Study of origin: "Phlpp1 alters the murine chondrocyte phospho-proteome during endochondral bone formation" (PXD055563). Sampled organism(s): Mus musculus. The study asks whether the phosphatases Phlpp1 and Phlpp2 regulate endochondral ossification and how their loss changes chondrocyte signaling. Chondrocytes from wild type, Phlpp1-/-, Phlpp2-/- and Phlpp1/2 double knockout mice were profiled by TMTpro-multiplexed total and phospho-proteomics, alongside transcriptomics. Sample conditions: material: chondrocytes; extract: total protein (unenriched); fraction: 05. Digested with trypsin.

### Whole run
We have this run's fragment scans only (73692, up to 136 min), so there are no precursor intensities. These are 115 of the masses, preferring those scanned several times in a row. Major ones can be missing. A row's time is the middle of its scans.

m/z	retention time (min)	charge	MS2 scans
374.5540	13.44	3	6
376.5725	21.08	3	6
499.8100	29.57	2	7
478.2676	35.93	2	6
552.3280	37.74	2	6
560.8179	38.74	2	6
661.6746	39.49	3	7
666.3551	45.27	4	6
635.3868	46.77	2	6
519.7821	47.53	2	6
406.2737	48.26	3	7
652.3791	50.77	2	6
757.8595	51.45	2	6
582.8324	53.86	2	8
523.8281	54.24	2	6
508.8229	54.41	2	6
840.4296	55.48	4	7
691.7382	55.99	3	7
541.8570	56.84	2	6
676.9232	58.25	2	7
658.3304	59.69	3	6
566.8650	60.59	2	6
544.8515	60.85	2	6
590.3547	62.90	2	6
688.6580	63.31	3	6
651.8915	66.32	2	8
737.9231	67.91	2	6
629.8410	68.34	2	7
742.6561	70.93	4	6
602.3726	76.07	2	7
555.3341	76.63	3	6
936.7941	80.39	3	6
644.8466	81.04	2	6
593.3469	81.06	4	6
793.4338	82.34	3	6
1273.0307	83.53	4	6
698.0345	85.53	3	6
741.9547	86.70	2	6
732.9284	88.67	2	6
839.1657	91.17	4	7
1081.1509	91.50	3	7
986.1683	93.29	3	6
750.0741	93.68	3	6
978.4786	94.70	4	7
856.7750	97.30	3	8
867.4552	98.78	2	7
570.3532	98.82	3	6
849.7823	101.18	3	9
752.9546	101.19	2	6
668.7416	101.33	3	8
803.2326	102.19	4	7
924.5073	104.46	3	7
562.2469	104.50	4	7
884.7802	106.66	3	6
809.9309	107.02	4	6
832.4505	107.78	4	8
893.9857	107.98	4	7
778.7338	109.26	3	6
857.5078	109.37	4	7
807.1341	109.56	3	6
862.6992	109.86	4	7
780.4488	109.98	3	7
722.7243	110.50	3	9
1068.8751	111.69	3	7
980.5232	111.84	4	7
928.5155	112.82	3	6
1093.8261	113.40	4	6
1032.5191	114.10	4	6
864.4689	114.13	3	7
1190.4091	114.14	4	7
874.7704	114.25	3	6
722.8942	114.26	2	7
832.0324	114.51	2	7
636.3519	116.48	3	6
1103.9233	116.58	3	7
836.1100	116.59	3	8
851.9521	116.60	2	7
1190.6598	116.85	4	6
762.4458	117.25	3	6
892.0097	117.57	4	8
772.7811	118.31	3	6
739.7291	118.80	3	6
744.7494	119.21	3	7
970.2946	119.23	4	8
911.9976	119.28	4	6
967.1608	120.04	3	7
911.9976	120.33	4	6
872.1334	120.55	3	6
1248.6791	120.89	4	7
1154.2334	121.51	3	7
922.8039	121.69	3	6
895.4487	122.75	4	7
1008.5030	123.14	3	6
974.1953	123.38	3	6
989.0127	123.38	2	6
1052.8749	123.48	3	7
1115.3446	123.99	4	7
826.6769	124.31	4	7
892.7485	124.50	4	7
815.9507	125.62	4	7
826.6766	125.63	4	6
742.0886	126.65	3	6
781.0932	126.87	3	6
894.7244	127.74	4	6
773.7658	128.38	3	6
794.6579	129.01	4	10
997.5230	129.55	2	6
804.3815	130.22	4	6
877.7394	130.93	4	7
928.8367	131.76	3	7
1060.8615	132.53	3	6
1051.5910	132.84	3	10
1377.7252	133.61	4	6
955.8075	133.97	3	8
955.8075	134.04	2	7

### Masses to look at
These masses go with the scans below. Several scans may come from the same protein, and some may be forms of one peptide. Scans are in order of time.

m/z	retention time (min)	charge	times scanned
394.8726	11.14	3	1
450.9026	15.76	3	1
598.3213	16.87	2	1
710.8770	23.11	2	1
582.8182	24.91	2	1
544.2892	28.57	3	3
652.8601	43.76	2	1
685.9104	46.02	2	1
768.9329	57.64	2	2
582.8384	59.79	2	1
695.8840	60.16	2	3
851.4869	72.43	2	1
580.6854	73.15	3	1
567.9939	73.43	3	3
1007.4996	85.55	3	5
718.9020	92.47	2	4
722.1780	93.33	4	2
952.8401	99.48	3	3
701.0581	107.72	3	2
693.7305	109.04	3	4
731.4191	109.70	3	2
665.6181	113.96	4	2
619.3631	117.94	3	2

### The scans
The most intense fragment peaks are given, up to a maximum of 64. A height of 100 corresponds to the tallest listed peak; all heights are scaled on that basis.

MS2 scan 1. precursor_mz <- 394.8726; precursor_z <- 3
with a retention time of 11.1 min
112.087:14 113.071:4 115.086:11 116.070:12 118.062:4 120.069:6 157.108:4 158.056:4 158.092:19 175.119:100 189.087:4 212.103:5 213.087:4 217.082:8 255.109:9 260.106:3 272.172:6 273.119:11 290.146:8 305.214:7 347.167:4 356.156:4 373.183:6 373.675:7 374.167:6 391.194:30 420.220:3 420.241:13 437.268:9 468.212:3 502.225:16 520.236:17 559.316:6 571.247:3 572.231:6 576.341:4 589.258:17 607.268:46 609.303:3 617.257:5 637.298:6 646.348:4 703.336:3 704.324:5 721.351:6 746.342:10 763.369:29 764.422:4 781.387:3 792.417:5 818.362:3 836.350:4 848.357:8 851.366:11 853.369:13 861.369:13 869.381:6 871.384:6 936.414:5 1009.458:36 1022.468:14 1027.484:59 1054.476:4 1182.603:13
Sequence: (tmtpro)-DRSETDR
Conf.: 99%
From: Probable ATP-dependent RNA helicase DDX17 (Ddx17, Q501J6)
Assignments:
112.087,Imm-R-NH3
157.108,y1-H2O
158.092,y1-NH3
175.119,y1
189.087,int. SE-CO
217.082,int. SE
273.119,y2-NH3
290.146,y2
305.214,whole tag
373.183,y3-H2O
373.675,y6-NH3(2+)
374.167,y3-NH3
391.194,y3
420.241,b1
502.225,y4-H2O
520.236,y4
559.316,b2-NH3
576.341,b2
589.258,y5-H2O
607.268,y5
646.348,b3-NH3
746.342,y6-NH3
763.369,y6
764.422,a4
792.417,b4
1182.603,p

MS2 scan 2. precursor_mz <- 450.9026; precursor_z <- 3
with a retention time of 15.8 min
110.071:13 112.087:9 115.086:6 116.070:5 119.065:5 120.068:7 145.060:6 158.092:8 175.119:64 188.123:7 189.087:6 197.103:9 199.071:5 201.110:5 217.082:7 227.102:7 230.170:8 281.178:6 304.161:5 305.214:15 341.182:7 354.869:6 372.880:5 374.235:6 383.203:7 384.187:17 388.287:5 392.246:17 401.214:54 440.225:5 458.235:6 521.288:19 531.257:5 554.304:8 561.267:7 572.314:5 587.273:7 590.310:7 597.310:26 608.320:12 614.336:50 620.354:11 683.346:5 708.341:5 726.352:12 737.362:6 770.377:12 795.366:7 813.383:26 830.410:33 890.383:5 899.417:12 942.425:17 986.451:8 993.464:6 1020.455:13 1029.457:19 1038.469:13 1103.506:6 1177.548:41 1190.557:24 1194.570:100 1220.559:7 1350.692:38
Sequence: (tmtpro)-SESEGRPER
Conf.: 99%
From: Rho guanine nucleotide exchange factor TIAM1 (Tiam1, Q60610)
Assignments:
112.087,Imm-R-NH3
158.092,y1-NH3
175.119,y1
189.087,int. ES-CO
199.071,int. ES-H2O
201.110,y3(2+)
217.082,int. ES
227.102,int. PE
304.161,y2
305.214,whole tag
383.203,y3-H2O
384.187,y3-NH3
392.246,b1
401.214,y3
440.225,int. EGRP
521.288,b2
590.310,b3-H2O
597.310,y5-NH3
608.320,b3
614.336,y5
726.352,y6-NH3
737.362,b4
813.383,y7-NH3
830.410,y7
942.425,y8-NH3
1350.692,p

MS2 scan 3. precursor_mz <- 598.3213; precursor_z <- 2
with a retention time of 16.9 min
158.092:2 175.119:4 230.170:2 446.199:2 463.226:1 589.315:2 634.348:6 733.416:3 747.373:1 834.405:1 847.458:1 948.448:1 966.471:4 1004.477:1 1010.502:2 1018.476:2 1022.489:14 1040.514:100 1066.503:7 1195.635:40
Sequence: (tmtpro)-GSGQVNSSR
Conf.: 90%
From: mRNA decay activator protein ZFP36L1 (Zfp36l1, P23950)
Assignments:
158.092,y1-NH3
175.119,y1
446.199,y4-NH3
463.226,y4
589.315,p-H2O(2+)
634.348,b4
733.416,b5
747.373,y7
834.405,y8
847.458,b6
1195.635,p

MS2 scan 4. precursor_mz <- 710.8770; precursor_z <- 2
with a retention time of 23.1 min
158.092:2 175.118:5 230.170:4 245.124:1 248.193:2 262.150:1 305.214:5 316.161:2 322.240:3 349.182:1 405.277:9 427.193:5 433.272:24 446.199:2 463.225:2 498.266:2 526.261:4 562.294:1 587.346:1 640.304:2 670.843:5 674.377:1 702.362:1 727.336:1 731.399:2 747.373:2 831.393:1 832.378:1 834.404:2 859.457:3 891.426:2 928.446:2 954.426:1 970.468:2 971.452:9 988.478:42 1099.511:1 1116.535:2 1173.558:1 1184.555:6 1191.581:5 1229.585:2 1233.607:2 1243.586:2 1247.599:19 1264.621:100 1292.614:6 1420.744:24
Compared with scan 3, this peptide measures about 225.11 Da heavier. The peaks in common include scan 3's y1, y4, y7 and y8. Shifted by that mass: scan 3's b4 to 859.457 (b6 here).
Sequence: (tmtpro)-QPGSGQVNSSR
Conf.: 99%
From: mRNA decay activator protein ZFP36L1 (Zfp36l1, P23950)
Assignments:
158.092,y1-NH3
175.118,y1
245.124,y2-NH3
262.150,y2
305.214,whole tag
349.182,y3
405.277,a1
427.193,int. PGSGQ
433.272,b1
446.199,y4-NH3
463.225,y4
526.261,int. PGSGQV
562.294,y5
587.346,b3
674.377,b4
702.362,p-NH3(2+)
731.399,b5
747.373,y7
834.404,y8
859.457,b6
891.426,y9
970.468,y10-H2O
971.452,y10-NH3
988.478,y10
1420.744,p

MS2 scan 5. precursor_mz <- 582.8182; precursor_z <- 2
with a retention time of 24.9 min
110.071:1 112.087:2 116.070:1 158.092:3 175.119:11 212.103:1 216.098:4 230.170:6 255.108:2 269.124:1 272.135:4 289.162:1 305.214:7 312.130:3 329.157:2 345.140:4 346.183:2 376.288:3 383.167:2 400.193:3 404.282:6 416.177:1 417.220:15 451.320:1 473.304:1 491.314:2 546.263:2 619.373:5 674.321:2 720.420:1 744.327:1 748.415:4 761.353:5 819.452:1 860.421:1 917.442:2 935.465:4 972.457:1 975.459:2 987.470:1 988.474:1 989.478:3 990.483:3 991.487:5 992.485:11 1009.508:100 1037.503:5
Sequence: (tmtpro)-VSQENQR
Conf.: 90%
Other contenders: (tmtpro)-VSQEQNR (prob. 5%)
These differ by one swap of neighbours.
From: Bromodomain testis-specific protein (Brdt, Q91Y44)
Assignments under the best match:
112.087,Imm-R-NH3
158.092,y1-NH3
175.119,y1
305.214,whole tag
345.140,int. SQE
376.288,a1
400.193,y3-NH3
404.282,b1
417.220,y3
473.304,b2-H2O
491.314,b2
546.263,y4
619.373,b3
674.321,y5
720.420,a4
744.327,y6-NH3
748.415,b4
761.353,y6

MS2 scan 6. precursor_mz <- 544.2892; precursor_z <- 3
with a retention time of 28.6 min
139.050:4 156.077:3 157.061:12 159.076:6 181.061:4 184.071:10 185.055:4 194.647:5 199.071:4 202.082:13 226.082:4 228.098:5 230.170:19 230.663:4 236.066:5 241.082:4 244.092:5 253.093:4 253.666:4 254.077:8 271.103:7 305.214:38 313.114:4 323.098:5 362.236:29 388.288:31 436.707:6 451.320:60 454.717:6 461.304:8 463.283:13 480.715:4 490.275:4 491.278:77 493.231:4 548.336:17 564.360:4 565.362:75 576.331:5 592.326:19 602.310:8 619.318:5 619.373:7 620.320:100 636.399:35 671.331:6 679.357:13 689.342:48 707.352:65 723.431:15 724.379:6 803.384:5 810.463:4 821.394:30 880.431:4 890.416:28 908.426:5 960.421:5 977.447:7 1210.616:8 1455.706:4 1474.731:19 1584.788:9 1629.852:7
Sequence: (tmtpro)-GEESNSSANK(tmtpro)
Conf.: 99%
From: Alpha-soluble NSF attachment protein (Napa, Q9DB05) (or a close relative)
Assignments:
159.076,int. SA
184.071,int. SN-H2O
202.082,int. SN
305.214,whole tag
362.236,b1
451.320,y1
463.283,a2
491.278,b2
548.336,y2-NH3
565.362,y2
592.326,a3
602.310,b3-H2O
619.373,y3-NH3
620.320,b3
636.399,y3
679.357,a4
689.342,b4-H2O
707.352,b4
723.431,y4
803.384,b5-H2O
810.463,y5
821.394,b5
880.431,a6
890.416,b6-H2O
908.426,b6
977.447,b7-H2O

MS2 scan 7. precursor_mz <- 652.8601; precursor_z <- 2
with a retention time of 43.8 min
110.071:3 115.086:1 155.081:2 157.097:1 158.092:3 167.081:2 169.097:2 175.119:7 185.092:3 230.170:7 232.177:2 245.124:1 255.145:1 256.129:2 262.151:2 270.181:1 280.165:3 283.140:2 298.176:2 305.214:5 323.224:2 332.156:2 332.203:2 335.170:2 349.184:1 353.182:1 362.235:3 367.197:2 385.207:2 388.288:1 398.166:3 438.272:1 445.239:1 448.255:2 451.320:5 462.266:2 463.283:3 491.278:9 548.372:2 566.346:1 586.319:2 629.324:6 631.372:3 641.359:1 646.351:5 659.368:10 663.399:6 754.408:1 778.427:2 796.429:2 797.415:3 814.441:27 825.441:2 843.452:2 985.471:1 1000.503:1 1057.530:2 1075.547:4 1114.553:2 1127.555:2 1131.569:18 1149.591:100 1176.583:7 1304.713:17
Sequence: (tmtpro)-GEPAPSLSSR
Conf.: 99%
From: mRNA decay activator protein ZFP36L1 (Zfp36l1, P23950)
Assignments:
158.092,y1-NH3
175.119,y1
245.124,y2-NH3
256.129,int. APS
262.151,y2
280.165,int. PSL-H2O
298.176,int. PSL
305.214,whole tag
332.156,y3-NH3
349.184,y3
353.182,int. PAPS
362.235,b1
385.207,int. PSLS
445.239,y4-NH3
462.266,y4
463.283,a2
491.278,b2
629.324,y6-NH3
631.372,a4
641.359,b4-H2O
646.351,y6
659.368,b4
796.429,y8-H2O
797.415,y8-NH3
814.441,y8
825.441,b6-H2O
843.452,b6
1304.713,p

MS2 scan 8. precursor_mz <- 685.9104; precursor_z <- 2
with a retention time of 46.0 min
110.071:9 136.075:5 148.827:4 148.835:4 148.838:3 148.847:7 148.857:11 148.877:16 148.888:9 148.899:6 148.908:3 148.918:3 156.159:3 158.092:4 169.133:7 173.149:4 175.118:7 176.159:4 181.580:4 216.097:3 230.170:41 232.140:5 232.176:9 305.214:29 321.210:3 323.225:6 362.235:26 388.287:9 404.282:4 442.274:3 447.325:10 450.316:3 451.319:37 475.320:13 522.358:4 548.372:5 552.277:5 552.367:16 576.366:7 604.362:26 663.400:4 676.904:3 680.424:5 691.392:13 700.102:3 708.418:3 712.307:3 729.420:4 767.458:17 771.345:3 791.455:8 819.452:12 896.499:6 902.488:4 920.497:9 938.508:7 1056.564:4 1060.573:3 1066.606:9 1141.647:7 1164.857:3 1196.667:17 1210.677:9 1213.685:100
Sequence: (tmtpro)-VAESGATK(tmtpro)
Conf.: 99%
From: Sphingosine 1-phosphate receptor 4 (S1pr4, Q9Z0L1)
Assignments:
216.097,int. SGA
305.214,whole tag
404.282,b1
447.325,a2
451.319,y1
475.320,b2
552.367,y2
576.366,a3
604.362,b3
663.400,y4-NH3
676.904,p-H2O(2+)
680.424,y4
691.392,b4
767.458,y5
791.455,a6
819.452,b6
896.499,y6
902.488,b7-H2O
920.497,b7

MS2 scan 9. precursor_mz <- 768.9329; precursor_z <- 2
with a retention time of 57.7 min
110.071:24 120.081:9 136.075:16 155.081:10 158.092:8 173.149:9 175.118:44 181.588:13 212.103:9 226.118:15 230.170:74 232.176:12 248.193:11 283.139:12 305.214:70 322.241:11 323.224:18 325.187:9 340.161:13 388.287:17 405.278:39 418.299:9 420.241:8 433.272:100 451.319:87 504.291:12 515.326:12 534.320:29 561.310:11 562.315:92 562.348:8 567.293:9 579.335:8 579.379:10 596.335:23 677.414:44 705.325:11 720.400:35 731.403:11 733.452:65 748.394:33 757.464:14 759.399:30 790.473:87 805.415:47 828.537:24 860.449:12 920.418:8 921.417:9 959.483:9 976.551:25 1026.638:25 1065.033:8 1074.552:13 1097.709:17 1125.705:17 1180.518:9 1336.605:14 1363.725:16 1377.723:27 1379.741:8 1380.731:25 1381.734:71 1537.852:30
Sequence: (tmtpro)-QYYTPEK(tmtpro)
Conf.: 95%
From: SWI/SNF-related matrix-associated actin-dependent regulator of chromatin subfamily A containing DEAD/H box 1 (Smarcad1, Q04692)
Assignments:
136.075,Imm-Y
305.214,whole tag
405.278,a1
433.272,b1
451.319,y1
562.348,y2-H2O
596.335,b2
677.414,y3
731.403,a3
759.399,b3
860.449,b4

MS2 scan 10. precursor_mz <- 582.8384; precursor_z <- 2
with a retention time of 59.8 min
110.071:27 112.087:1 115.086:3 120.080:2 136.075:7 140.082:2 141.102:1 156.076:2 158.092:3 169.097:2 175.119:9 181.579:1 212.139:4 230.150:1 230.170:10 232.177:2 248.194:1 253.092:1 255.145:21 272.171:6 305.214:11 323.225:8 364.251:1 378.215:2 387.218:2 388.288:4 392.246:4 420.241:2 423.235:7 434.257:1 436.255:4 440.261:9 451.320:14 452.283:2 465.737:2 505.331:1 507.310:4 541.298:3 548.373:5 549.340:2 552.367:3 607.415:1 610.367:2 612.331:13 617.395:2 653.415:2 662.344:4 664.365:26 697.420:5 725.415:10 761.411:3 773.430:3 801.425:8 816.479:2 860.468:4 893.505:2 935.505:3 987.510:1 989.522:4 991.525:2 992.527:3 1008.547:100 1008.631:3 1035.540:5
Sequence: (tmtpro)-SYGIPAPR
Conf.: 99%
From: ATPase family gene 2 protein homolog A (Afg2a, Q3UMC0)
Assignments:
112.087,Imm-R-NH3
136.075,Imm-Y
158.092,y1-NH3
175.119,y1
255.145,y2-NH3
272.171,y2
305.214,whole tag
364.251,a1
387.218,y7(2+)
392.246,b1
423.235,y4-NH3
440.261,y4
610.367,y6
612.331,b3
697.420,a4
725.415,b4
773.430,y7
893.505,b6

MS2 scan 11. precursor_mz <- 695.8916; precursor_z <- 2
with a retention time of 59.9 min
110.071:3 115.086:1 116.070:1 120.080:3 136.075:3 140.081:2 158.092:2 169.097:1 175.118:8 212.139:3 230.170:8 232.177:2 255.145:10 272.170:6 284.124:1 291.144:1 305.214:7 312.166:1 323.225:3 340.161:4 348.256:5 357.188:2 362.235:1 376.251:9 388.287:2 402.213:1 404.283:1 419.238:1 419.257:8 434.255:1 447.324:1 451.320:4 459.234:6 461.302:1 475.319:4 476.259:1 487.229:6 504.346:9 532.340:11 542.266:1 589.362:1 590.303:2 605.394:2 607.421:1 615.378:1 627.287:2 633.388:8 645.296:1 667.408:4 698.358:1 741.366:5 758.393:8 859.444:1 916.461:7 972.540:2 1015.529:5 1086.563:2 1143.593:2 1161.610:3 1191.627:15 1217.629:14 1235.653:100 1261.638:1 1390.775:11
Sequence: (tmtpro)-AVGTPAGGGFPR
Conf.: 99%
From: mRNA decay activator protein ZFP36L1 (Zfp36l1, P23950)
Assignments:
120.080,Imm-F
158.092,y1-NH3
175.118,y1
255.145,y2-NH3
272.170,y2
305.214,whole tag
340.161,int. PAGGG
348.256,a1
376.251,b1
402.213,y3-NH3
419.238,y3
447.324,a2
459.234,y4-NH3
475.319,b2
476.259,y4
487.229,int. PAGGGF
504.346,a3
532.340,b3
590.303,y6
605.394,a4
615.378,b4-H2O
633.388,b4
741.366,y8-NH3
758.393,y8
859.444,y9
916.461,y10
972.540,b9
1015.529,y11
1390.775,p

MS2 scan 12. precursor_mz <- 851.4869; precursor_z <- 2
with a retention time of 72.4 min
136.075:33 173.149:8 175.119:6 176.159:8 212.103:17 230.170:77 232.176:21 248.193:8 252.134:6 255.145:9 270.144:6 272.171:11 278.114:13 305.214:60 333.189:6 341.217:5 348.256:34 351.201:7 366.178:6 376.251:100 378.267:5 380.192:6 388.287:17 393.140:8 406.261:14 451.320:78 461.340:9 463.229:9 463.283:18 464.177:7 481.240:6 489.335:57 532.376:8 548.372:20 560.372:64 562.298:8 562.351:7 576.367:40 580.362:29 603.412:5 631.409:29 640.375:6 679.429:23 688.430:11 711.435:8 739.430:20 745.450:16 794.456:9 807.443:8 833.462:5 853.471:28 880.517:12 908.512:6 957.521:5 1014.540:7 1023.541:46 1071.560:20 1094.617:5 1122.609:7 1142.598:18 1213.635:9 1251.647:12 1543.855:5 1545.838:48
Sequence: (tmtpro)-ALAAGGYDVEK(tmtpro)
Conf.: 99%
From: Histone H1.5 (H1-5, P43276)
Assignments:
136.075,Imm-Y
278.114,int. GGY
305.214,whole tag
348.256,a1
376.251,b1
393.140,int. GGYD
451.320,y1
461.340,a2
489.335,b2
532.376,a3
560.372,b3
562.351,y2-H2O
580.362,y2
603.412,a4
631.409,b4
679.429,y3
688.430,b5
745.450,b6
794.456,y4
880.517,a7
908.512,b7
957.521,y5
1014.540,y6
1023.541,b8
1071.560,y7
1094.617,a9
1122.609,b9
1142.598,y8
1213.635,y9
1251.647,b10

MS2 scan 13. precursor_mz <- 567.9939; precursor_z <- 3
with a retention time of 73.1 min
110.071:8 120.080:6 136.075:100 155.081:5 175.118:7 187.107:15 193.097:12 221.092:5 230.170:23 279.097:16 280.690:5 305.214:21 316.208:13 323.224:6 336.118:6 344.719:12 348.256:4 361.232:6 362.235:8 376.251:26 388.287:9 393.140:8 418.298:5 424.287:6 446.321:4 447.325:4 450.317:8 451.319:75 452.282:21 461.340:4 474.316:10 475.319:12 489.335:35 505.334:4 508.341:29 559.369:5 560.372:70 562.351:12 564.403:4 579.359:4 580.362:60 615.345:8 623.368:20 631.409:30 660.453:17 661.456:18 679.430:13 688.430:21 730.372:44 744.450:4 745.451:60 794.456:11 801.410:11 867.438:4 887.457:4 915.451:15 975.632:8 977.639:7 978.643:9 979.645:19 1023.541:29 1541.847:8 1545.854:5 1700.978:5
The same neutral mass as scan 12, in a different charge state. Recurring here: scan 12's b4, b5, b6, b8, y1, y2, y3 and y4.
Sequence: (tmtpro)-ALAAGGYDVEK(tmtpro)
Conf.: 99%
From: Histone H1.5 (H1-5, P43276)
Assignments:
136.075,Imm-Y
193.097,int. GY-CO
221.092,int. GY
279.097,int. YD
305.214,whole tag
336.118,int. GYD
348.256,a1
376.251,b1
393.140,int. GGYD
451.319,y1
461.340,a2
489.335,b2
560.372,b3
562.351,y2-H2O
580.362,y2
631.409,b4
679.430,y3
688.430,b5
745.451,b6
794.456,y4
1023.541,b8

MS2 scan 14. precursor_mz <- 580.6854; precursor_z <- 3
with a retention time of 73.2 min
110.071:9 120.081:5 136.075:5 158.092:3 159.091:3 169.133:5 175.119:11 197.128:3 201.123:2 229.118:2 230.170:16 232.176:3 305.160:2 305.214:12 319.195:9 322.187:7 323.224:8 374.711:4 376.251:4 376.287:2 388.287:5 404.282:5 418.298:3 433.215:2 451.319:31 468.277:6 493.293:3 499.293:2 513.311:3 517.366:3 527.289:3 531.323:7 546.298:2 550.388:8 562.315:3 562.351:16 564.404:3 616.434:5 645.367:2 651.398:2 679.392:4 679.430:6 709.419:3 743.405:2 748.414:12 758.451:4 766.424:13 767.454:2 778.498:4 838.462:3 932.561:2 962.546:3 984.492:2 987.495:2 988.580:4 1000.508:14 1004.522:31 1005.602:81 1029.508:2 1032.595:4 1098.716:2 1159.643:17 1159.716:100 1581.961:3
Sequence: (tmtpro)-STSVSPVVEVK(tmtpro)
Conf.: 99%
From: SH3 domain-binding protein 4 (Sh3bp4, Q921I6)
Assignments:
305.214,whole tag
451.319,y1
493.293,b2
531.323,y7(2+)
550.388,y2
562.315,b3-H2O
651.398,a4
679.392,b4
679.430,y3
748.414,b5-H2O
766.424,b5
778.498,y4
962.546,b7

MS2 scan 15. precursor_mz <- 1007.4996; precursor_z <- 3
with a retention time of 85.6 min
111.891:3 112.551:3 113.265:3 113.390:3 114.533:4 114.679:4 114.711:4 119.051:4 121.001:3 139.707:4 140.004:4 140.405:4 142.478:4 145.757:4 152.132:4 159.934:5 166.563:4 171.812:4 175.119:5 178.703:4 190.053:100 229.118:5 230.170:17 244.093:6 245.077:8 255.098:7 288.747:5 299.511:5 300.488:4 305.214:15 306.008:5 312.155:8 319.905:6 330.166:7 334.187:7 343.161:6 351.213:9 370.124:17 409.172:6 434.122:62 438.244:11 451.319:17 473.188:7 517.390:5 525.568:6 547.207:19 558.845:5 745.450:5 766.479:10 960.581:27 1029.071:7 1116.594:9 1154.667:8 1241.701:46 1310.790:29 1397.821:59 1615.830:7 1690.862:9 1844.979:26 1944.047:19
Sequence: (ac)-M(ox)EDIDQSSLVSSSADSPPRPPPAFK(tmtpro)
Conf.: 99%
From: Reticulon-4 (Rtn4, Q99P72)
Assignments:
190.053,b1
229.118,int. DI
244.093,int. DQ
245.077,int. ED
255.098,b2-CH4SO
305.214,whole tag
351.213,int. PPR
370.124,b3-CH4SO
434.122,b3
438.244,int. SPPR
451.319,y1
473.188,int. EDID
547.207,b4
558.845,y7(2+)
766.479,y4
960.581,y6
1029.071,y17(2+)
1310.790,y9
1397.821,y10
1844.979,y15
1944.047,y16

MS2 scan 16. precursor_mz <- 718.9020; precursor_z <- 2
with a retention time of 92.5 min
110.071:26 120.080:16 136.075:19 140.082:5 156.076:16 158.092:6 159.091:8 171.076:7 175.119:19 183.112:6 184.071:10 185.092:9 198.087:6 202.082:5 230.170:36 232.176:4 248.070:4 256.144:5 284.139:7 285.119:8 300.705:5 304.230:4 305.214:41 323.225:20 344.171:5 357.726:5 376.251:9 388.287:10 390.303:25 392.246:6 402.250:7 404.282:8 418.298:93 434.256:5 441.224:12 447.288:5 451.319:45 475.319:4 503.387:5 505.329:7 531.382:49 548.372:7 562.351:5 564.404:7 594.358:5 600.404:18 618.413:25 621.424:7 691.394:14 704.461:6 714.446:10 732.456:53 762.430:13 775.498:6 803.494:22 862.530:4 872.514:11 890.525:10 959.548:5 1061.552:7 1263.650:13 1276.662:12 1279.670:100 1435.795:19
Sequence: (tmtpro)-AAFQLGSPWR
Conf.: 90%
From: Aldehyde dehydrogenase, mitochondrial (Aldh2, P47738)
Assignments:
120.080,Imm-F
158.092,y1-NH3
159.091,Imm-W
175.119,y1
305.214,whole tag
344.171,y2-NH3
376.251,b1
441.224,y3-NH3
447.288,b2
594.358,b3
1061.552,y9

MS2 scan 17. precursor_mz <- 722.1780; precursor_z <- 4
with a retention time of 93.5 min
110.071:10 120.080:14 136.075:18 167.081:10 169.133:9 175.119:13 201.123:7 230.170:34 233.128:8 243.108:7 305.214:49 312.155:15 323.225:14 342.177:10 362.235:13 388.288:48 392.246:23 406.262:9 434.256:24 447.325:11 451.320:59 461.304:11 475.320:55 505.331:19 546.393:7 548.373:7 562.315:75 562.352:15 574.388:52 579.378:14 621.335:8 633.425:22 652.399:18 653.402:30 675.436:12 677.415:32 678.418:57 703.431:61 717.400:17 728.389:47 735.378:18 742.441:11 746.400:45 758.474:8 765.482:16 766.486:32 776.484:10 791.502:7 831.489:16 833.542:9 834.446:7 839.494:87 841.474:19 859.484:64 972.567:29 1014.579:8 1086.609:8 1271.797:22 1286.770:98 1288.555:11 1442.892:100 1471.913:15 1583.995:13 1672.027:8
Sequence: (tmtpro)-EQPSLLNQSLSLK(tmtpro)PYQK(tmtpro)
Conf.: 99%
From: SWI/SNF-related matrix-associated actin-dependent regulator of chromatin subfamily A containing DEAD/H box 1 (Smarcad1, Q04692)
Assignments:
136.075,Imm-Y
305.214,whole tag
406.262,a1
434.256,b1
451.320,y1
562.315,b2
562.352,y2-NH3
579.378,y2
633.425,int. SLK(tmtpro)
728.389,b4-H2O
742.441,y3
746.400,b4
831.489,a5
839.494,y4
841.474,b5-H2O
859.484,b5
972.567,b6
1086.609,b7
1271.797,y5
1471.913,y7
1672.027,y9

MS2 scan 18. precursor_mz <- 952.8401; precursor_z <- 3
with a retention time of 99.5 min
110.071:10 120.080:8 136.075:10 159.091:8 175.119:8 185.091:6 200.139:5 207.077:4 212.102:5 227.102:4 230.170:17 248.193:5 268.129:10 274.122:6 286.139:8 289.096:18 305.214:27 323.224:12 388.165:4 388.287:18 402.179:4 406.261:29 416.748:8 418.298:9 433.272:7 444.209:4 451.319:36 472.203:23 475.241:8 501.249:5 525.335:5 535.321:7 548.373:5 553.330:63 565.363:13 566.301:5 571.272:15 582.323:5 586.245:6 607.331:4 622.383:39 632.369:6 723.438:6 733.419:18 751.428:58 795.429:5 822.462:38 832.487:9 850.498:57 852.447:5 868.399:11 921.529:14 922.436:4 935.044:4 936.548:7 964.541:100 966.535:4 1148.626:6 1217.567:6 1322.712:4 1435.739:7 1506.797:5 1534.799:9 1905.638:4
Sequence: (tmtpro)-TFPTVNPSTGEVIC(cam)QVAEGNK(tmtpro)
Conf.: 99%
From: Aldehyde dehydrogenase, mitochondrial (Aldh2, P47738)
Assignments:
120.080,Imm-F
185.091,int. PS
212.102,int. NP
268.129,int. PST-H2O
274.122,int. IC(cam)
286.139,int. PST
289.096,int. C(cam)Q
305.214,whole tag
388.165,int. C(cam)QV
402.179,int. IC(cam)Q
406.261,b1
451.319,y1
472.203,int. PSTGE
501.249,int. VIC(cam)Q
525.335,a2
535.321,b2-H2O
553.330,b2
565.363,y2
571.272,int. PSTGEV
622.383,y3
632.369,b3-H2O
723.438,a4
733.419,b4-H2O
751.428,b4
822.462,y5
832.487,b5-H2O
850.498,b5
921.529,y6
936.548,a6
964.541,b6
1148.626,b8
1322.712,y9
1435.739,b11
1534.799,b12

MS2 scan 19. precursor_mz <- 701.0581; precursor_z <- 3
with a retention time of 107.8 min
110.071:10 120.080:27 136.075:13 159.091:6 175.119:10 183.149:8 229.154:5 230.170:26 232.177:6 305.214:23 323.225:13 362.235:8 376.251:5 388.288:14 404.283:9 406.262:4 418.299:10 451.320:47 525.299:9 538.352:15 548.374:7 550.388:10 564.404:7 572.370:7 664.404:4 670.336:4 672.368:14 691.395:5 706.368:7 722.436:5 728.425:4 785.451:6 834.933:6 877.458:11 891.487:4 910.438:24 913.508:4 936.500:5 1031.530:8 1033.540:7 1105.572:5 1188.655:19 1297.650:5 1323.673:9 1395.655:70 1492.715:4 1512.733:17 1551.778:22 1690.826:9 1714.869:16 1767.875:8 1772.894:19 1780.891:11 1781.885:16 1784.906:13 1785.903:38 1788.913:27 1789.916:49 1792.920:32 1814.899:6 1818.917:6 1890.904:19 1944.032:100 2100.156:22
Sequence: (tmtpro)-GYFIQPTVFGDVK(tmtpro), carrying a sodium ion in place of a proton (+21.982 Da) at an undetermined site
Conf.: 90%
From: Aldehyde dehydrogenase, mitochondrial (Aldh2, P47738)
Assignments:
120.080,Imm-F
136.075,Imm-Y
305.214,whole tag
362.235,b1
451.320,y1
525.299,b2
550.388,y2
672.368,b3
785.451,b4
891.487,y5
913.508,b5
1188.655,y8
1551.778,b11

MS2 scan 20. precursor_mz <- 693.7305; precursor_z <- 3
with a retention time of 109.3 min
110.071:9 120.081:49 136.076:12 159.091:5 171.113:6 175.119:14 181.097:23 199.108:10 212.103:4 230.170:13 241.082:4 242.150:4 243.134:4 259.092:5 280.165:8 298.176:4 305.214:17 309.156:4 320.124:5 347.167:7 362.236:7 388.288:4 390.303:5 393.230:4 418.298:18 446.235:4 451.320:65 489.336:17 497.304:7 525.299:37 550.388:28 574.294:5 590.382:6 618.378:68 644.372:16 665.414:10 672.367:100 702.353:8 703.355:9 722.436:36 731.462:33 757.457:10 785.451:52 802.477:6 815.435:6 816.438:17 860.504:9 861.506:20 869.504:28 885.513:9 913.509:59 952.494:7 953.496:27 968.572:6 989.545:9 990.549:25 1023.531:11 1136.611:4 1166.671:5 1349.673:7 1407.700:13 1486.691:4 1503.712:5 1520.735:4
Relative to scan 19, this peptide measures about 21.98 Da lighter. Recurring here: scan 19's b1, b2, b3, b4, b5, y1 and y2. Shifted by that mass: that scan's y5 to 869.504, y8 to 1166.671.
Sequence: (tmtpro)-GYFIQPTVFGDVK(tmtpro)
Conf.: 99%
From: Aldehyde dehydrogenase, mitochondrial (Aldh2, P47738)
Assignments:
120.081,Imm-F
136.076,Imm-Y
171.113,int. PT-CO
181.097,int. PT-H2O
199.108,int. PT
242.150,int. IQ
280.165,int. PTV-H2O
298.176,int. PTV
305.214,whole tag
320.124,int. FGD
362.236,b1
451.320,y1
497.304,a2
525.299,b2
550.388,y2
644.372,a3
665.414,y3
672.367,b3
722.436,y4
757.457,a4
785.451,b4
869.504,y5
885.513,a5
913.509,b5
968.572,y6
1166.671,y8

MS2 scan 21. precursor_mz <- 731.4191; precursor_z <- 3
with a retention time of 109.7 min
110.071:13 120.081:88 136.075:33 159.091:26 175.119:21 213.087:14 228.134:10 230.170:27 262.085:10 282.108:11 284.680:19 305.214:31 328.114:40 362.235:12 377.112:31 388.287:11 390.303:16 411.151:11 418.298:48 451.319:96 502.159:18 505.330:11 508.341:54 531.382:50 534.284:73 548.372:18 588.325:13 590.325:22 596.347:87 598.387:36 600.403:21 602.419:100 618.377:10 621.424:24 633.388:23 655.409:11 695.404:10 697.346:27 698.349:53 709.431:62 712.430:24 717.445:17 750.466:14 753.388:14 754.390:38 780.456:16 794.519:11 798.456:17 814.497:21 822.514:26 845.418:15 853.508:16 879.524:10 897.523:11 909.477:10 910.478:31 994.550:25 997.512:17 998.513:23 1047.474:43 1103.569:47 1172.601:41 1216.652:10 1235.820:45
Sequence: (tmtpro)-GPHLIVVPASTIDNWLR
Conf.: 90%
From: SWI/SNF-related matrix-associated actin-dependent regulator of chromatin subfamily A containing DEAD/H box 1 (Smarcad1, Q04692)
Assignments:
110.071,Imm-H
159.091,Imm-W
175.119,y1
305.214,whole tag
362.235,b1
588.325,y4
596.347,b3
709.431,b4
794.519,a5
822.514,b5
1172.601,y10
Looks chimeric with: (tmtpro)-SIQFVDWC(cam)PTGFK(tmtpro) [z=3] - y1 451.319, b2 505.330, y2 598.387, b3 633.388, y3 655.409, b4 780.456, y5 853.508, b5 879.524, b6 994.550

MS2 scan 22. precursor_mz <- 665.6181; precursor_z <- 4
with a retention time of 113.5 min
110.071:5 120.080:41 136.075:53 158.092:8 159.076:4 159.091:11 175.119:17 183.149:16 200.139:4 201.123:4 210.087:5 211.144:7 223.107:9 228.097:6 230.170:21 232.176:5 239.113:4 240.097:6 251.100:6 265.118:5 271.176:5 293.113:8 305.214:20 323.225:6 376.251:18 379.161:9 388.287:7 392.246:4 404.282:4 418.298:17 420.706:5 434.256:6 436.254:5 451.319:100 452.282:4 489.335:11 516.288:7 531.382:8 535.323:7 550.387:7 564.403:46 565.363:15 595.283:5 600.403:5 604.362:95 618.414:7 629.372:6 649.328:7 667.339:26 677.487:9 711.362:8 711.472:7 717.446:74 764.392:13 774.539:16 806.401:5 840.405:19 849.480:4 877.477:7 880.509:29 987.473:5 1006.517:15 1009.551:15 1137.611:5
Sequence: (tmtpro)-AIDIYEQVGTSAMDSPLLK(tmtpro)
Conf.: 99%
From: Alpha-soluble NSF attachment protein (Napa, Q9DB05)
Assignments:
136.075,Imm-Y
159.076,int. GT
183.149,int. PL-CO
211.144,int. PL
265.118,int. YE-CO
293.113,int. YE
305.214,whole tag
376.251,b1
451.319,y1
489.335,b2
564.403,y2
604.362,b3
677.487,y3
717.446,b4
774.539,y4
880.509,b5
1009.551,b6
1137.611,b7
Looks chimeric with: (tmtpro)-SMSGPIEVLLVNK(tmtpro) [z=3] - y2 565.363, b4 667.339, b5 764.392, b6 877.477, b7 1006.517

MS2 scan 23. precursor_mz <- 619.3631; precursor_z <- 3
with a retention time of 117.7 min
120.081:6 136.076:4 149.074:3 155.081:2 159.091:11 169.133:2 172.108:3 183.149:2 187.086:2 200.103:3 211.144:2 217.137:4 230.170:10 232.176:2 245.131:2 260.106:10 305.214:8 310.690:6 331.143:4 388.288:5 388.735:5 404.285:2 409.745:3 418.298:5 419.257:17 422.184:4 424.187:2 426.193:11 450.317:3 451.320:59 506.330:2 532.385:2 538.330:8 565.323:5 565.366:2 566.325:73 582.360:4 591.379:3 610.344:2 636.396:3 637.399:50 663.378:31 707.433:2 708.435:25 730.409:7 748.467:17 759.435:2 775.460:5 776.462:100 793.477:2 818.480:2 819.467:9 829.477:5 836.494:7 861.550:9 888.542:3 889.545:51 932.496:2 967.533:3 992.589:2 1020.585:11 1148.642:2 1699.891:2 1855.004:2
Sequence: (tmtpro)-NFPLLMQAWK(tmtpro)
Conf.: 99%
From: Aldehyde dehydrogenase, mitochondrial (Aldh2, P47738)
Assignments:
120.081,Imm-F
159.091,Imm-W
172.108,int. QA-CO
183.149,int. PL-CO
200.103,int. QA
211.144,int. PL
217.137,int. LM-CO
245.131,int. LM
260.106,int. MQ
305.214,whole tag
310.690,y2-NH3(2+)
331.143,int. MQA
419.257,b1
451.320,y1
538.330,a2
566.325,b2
637.399,y2
663.378,b3
708.435,y3
748.467,a4
759.435,b4-NH3
776.462,b4
818.480,y4-H2O
819.467,y4-NH3
836.494,y4
861.550,a5
889.545,b5
967.533,y5
992.589,a6
1020.585,b6
1148.642,b7

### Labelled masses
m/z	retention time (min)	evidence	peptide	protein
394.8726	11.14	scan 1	(tmtpro)-DRSETDR	Ddx17
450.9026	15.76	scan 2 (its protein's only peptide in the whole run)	(tmtpro)-SESEGRPER	Tiam1 (rests on one peptide)
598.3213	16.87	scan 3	(tmtpro)-GSGQVNSSR	Zfp36l1
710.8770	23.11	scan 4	(tmtpro)-QPGSGQVNSSR	Zfp36l1
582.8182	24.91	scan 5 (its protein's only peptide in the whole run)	(tmtpro)-VSQENQR	Brdt (rests on one peptide)
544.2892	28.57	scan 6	(tmtpro)-GEESNSSANK(tmtpro)	Napa (or a close relative)
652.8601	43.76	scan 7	(tmtpro)-GEPAPSLSSR	Zfp36l1
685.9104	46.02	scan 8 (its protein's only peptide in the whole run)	(tmtpro)-VAESGATK(tmtpro)	S1pr4 (rests on one peptide)
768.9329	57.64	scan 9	(tmtpro)-QYYTPEK(tmtpro)	Smarcad1
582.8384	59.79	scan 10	(tmtpro)-SYGIPAPR	Afg2a
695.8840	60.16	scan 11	(tmtpro)-AVGTPAGGGFPR	Zfp36l1
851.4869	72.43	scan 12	(tmtpro)-ALAAGGYDVEK(tmtpro)	H1-5
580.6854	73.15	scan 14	(tmtpro)-STSVSPVVEVK(tmtpro)	Sh3bp4
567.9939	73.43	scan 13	(tmtpro)-ALAAGGYDVEK(tmtpro)	H1-5
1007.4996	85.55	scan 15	(ac)-M(ox)EDIDQSSLVSSSADSPPRPPPAFK(tmtpro)	Rtn4
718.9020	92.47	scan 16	(tmtpro)-AAFQLGSPWR	Aldh2
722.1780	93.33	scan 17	(tmtpro)-EQPSLLNQSLSLK(tmtpro)PYQK(tmtpro)	Smarcad1
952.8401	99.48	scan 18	(tmtpro)-TFPTVNPSTGEVIC(cam)QVAEGNK(tmtpro)	Aldh2
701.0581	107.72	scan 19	(tmtpro)-GYFIQPTVFGDVK(tmtpro) + a sodium ion in place of a proton (+21.982 Da) (site open)	Aldh2
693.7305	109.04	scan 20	(tmtpro)-GYFIQPTVFGDVK(tmtpro)	Aldh2
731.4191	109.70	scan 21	(tmtpro)-GPHLIVVPASTIDNWLR	Smarcad1
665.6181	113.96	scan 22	(tmtpro)-AIDIYEQVGTSAMDSPLLK(tmtpro)	Napa
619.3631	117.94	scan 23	(tmtpro)-NFPLLMQAWK(tmtpro)	Aldh2

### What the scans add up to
- Scans 3, 4, 7 and 11: 4 peptides of mRNA decay activator protein ZFP36L1 (Zfp36l1, P23950). These scans cover residues 40-51, 73-82 and 104-114 of its 338 residues.
- Scans 6 and 22: 2 peptides of Alpha-soluble NSF attachment protein (Napa, Q9DB05). These scans cover residues 154-163 and 181-199 of its 295 residues. 1 of the peptides could also come from a close relative.
- Scans 9, 17 and 21: 3 peptides of SWI/SNF-related matrix-associated actin-dependent regulator of chromatin subfamily A containing DEAD/H box 1 (Smarcad1, Q04692). These scans cover residues 481-497, 541-557 and 785-791 of its 1021 residues.
- Scans 16, 18, 19, 20 and 23: 4 peptides of Aldehyde dehydrogenase, mitochondrial (Aldh2, P47738). These scans cover residues 55-75, 87-96, 188-197 and 397-409 of its 519 residues.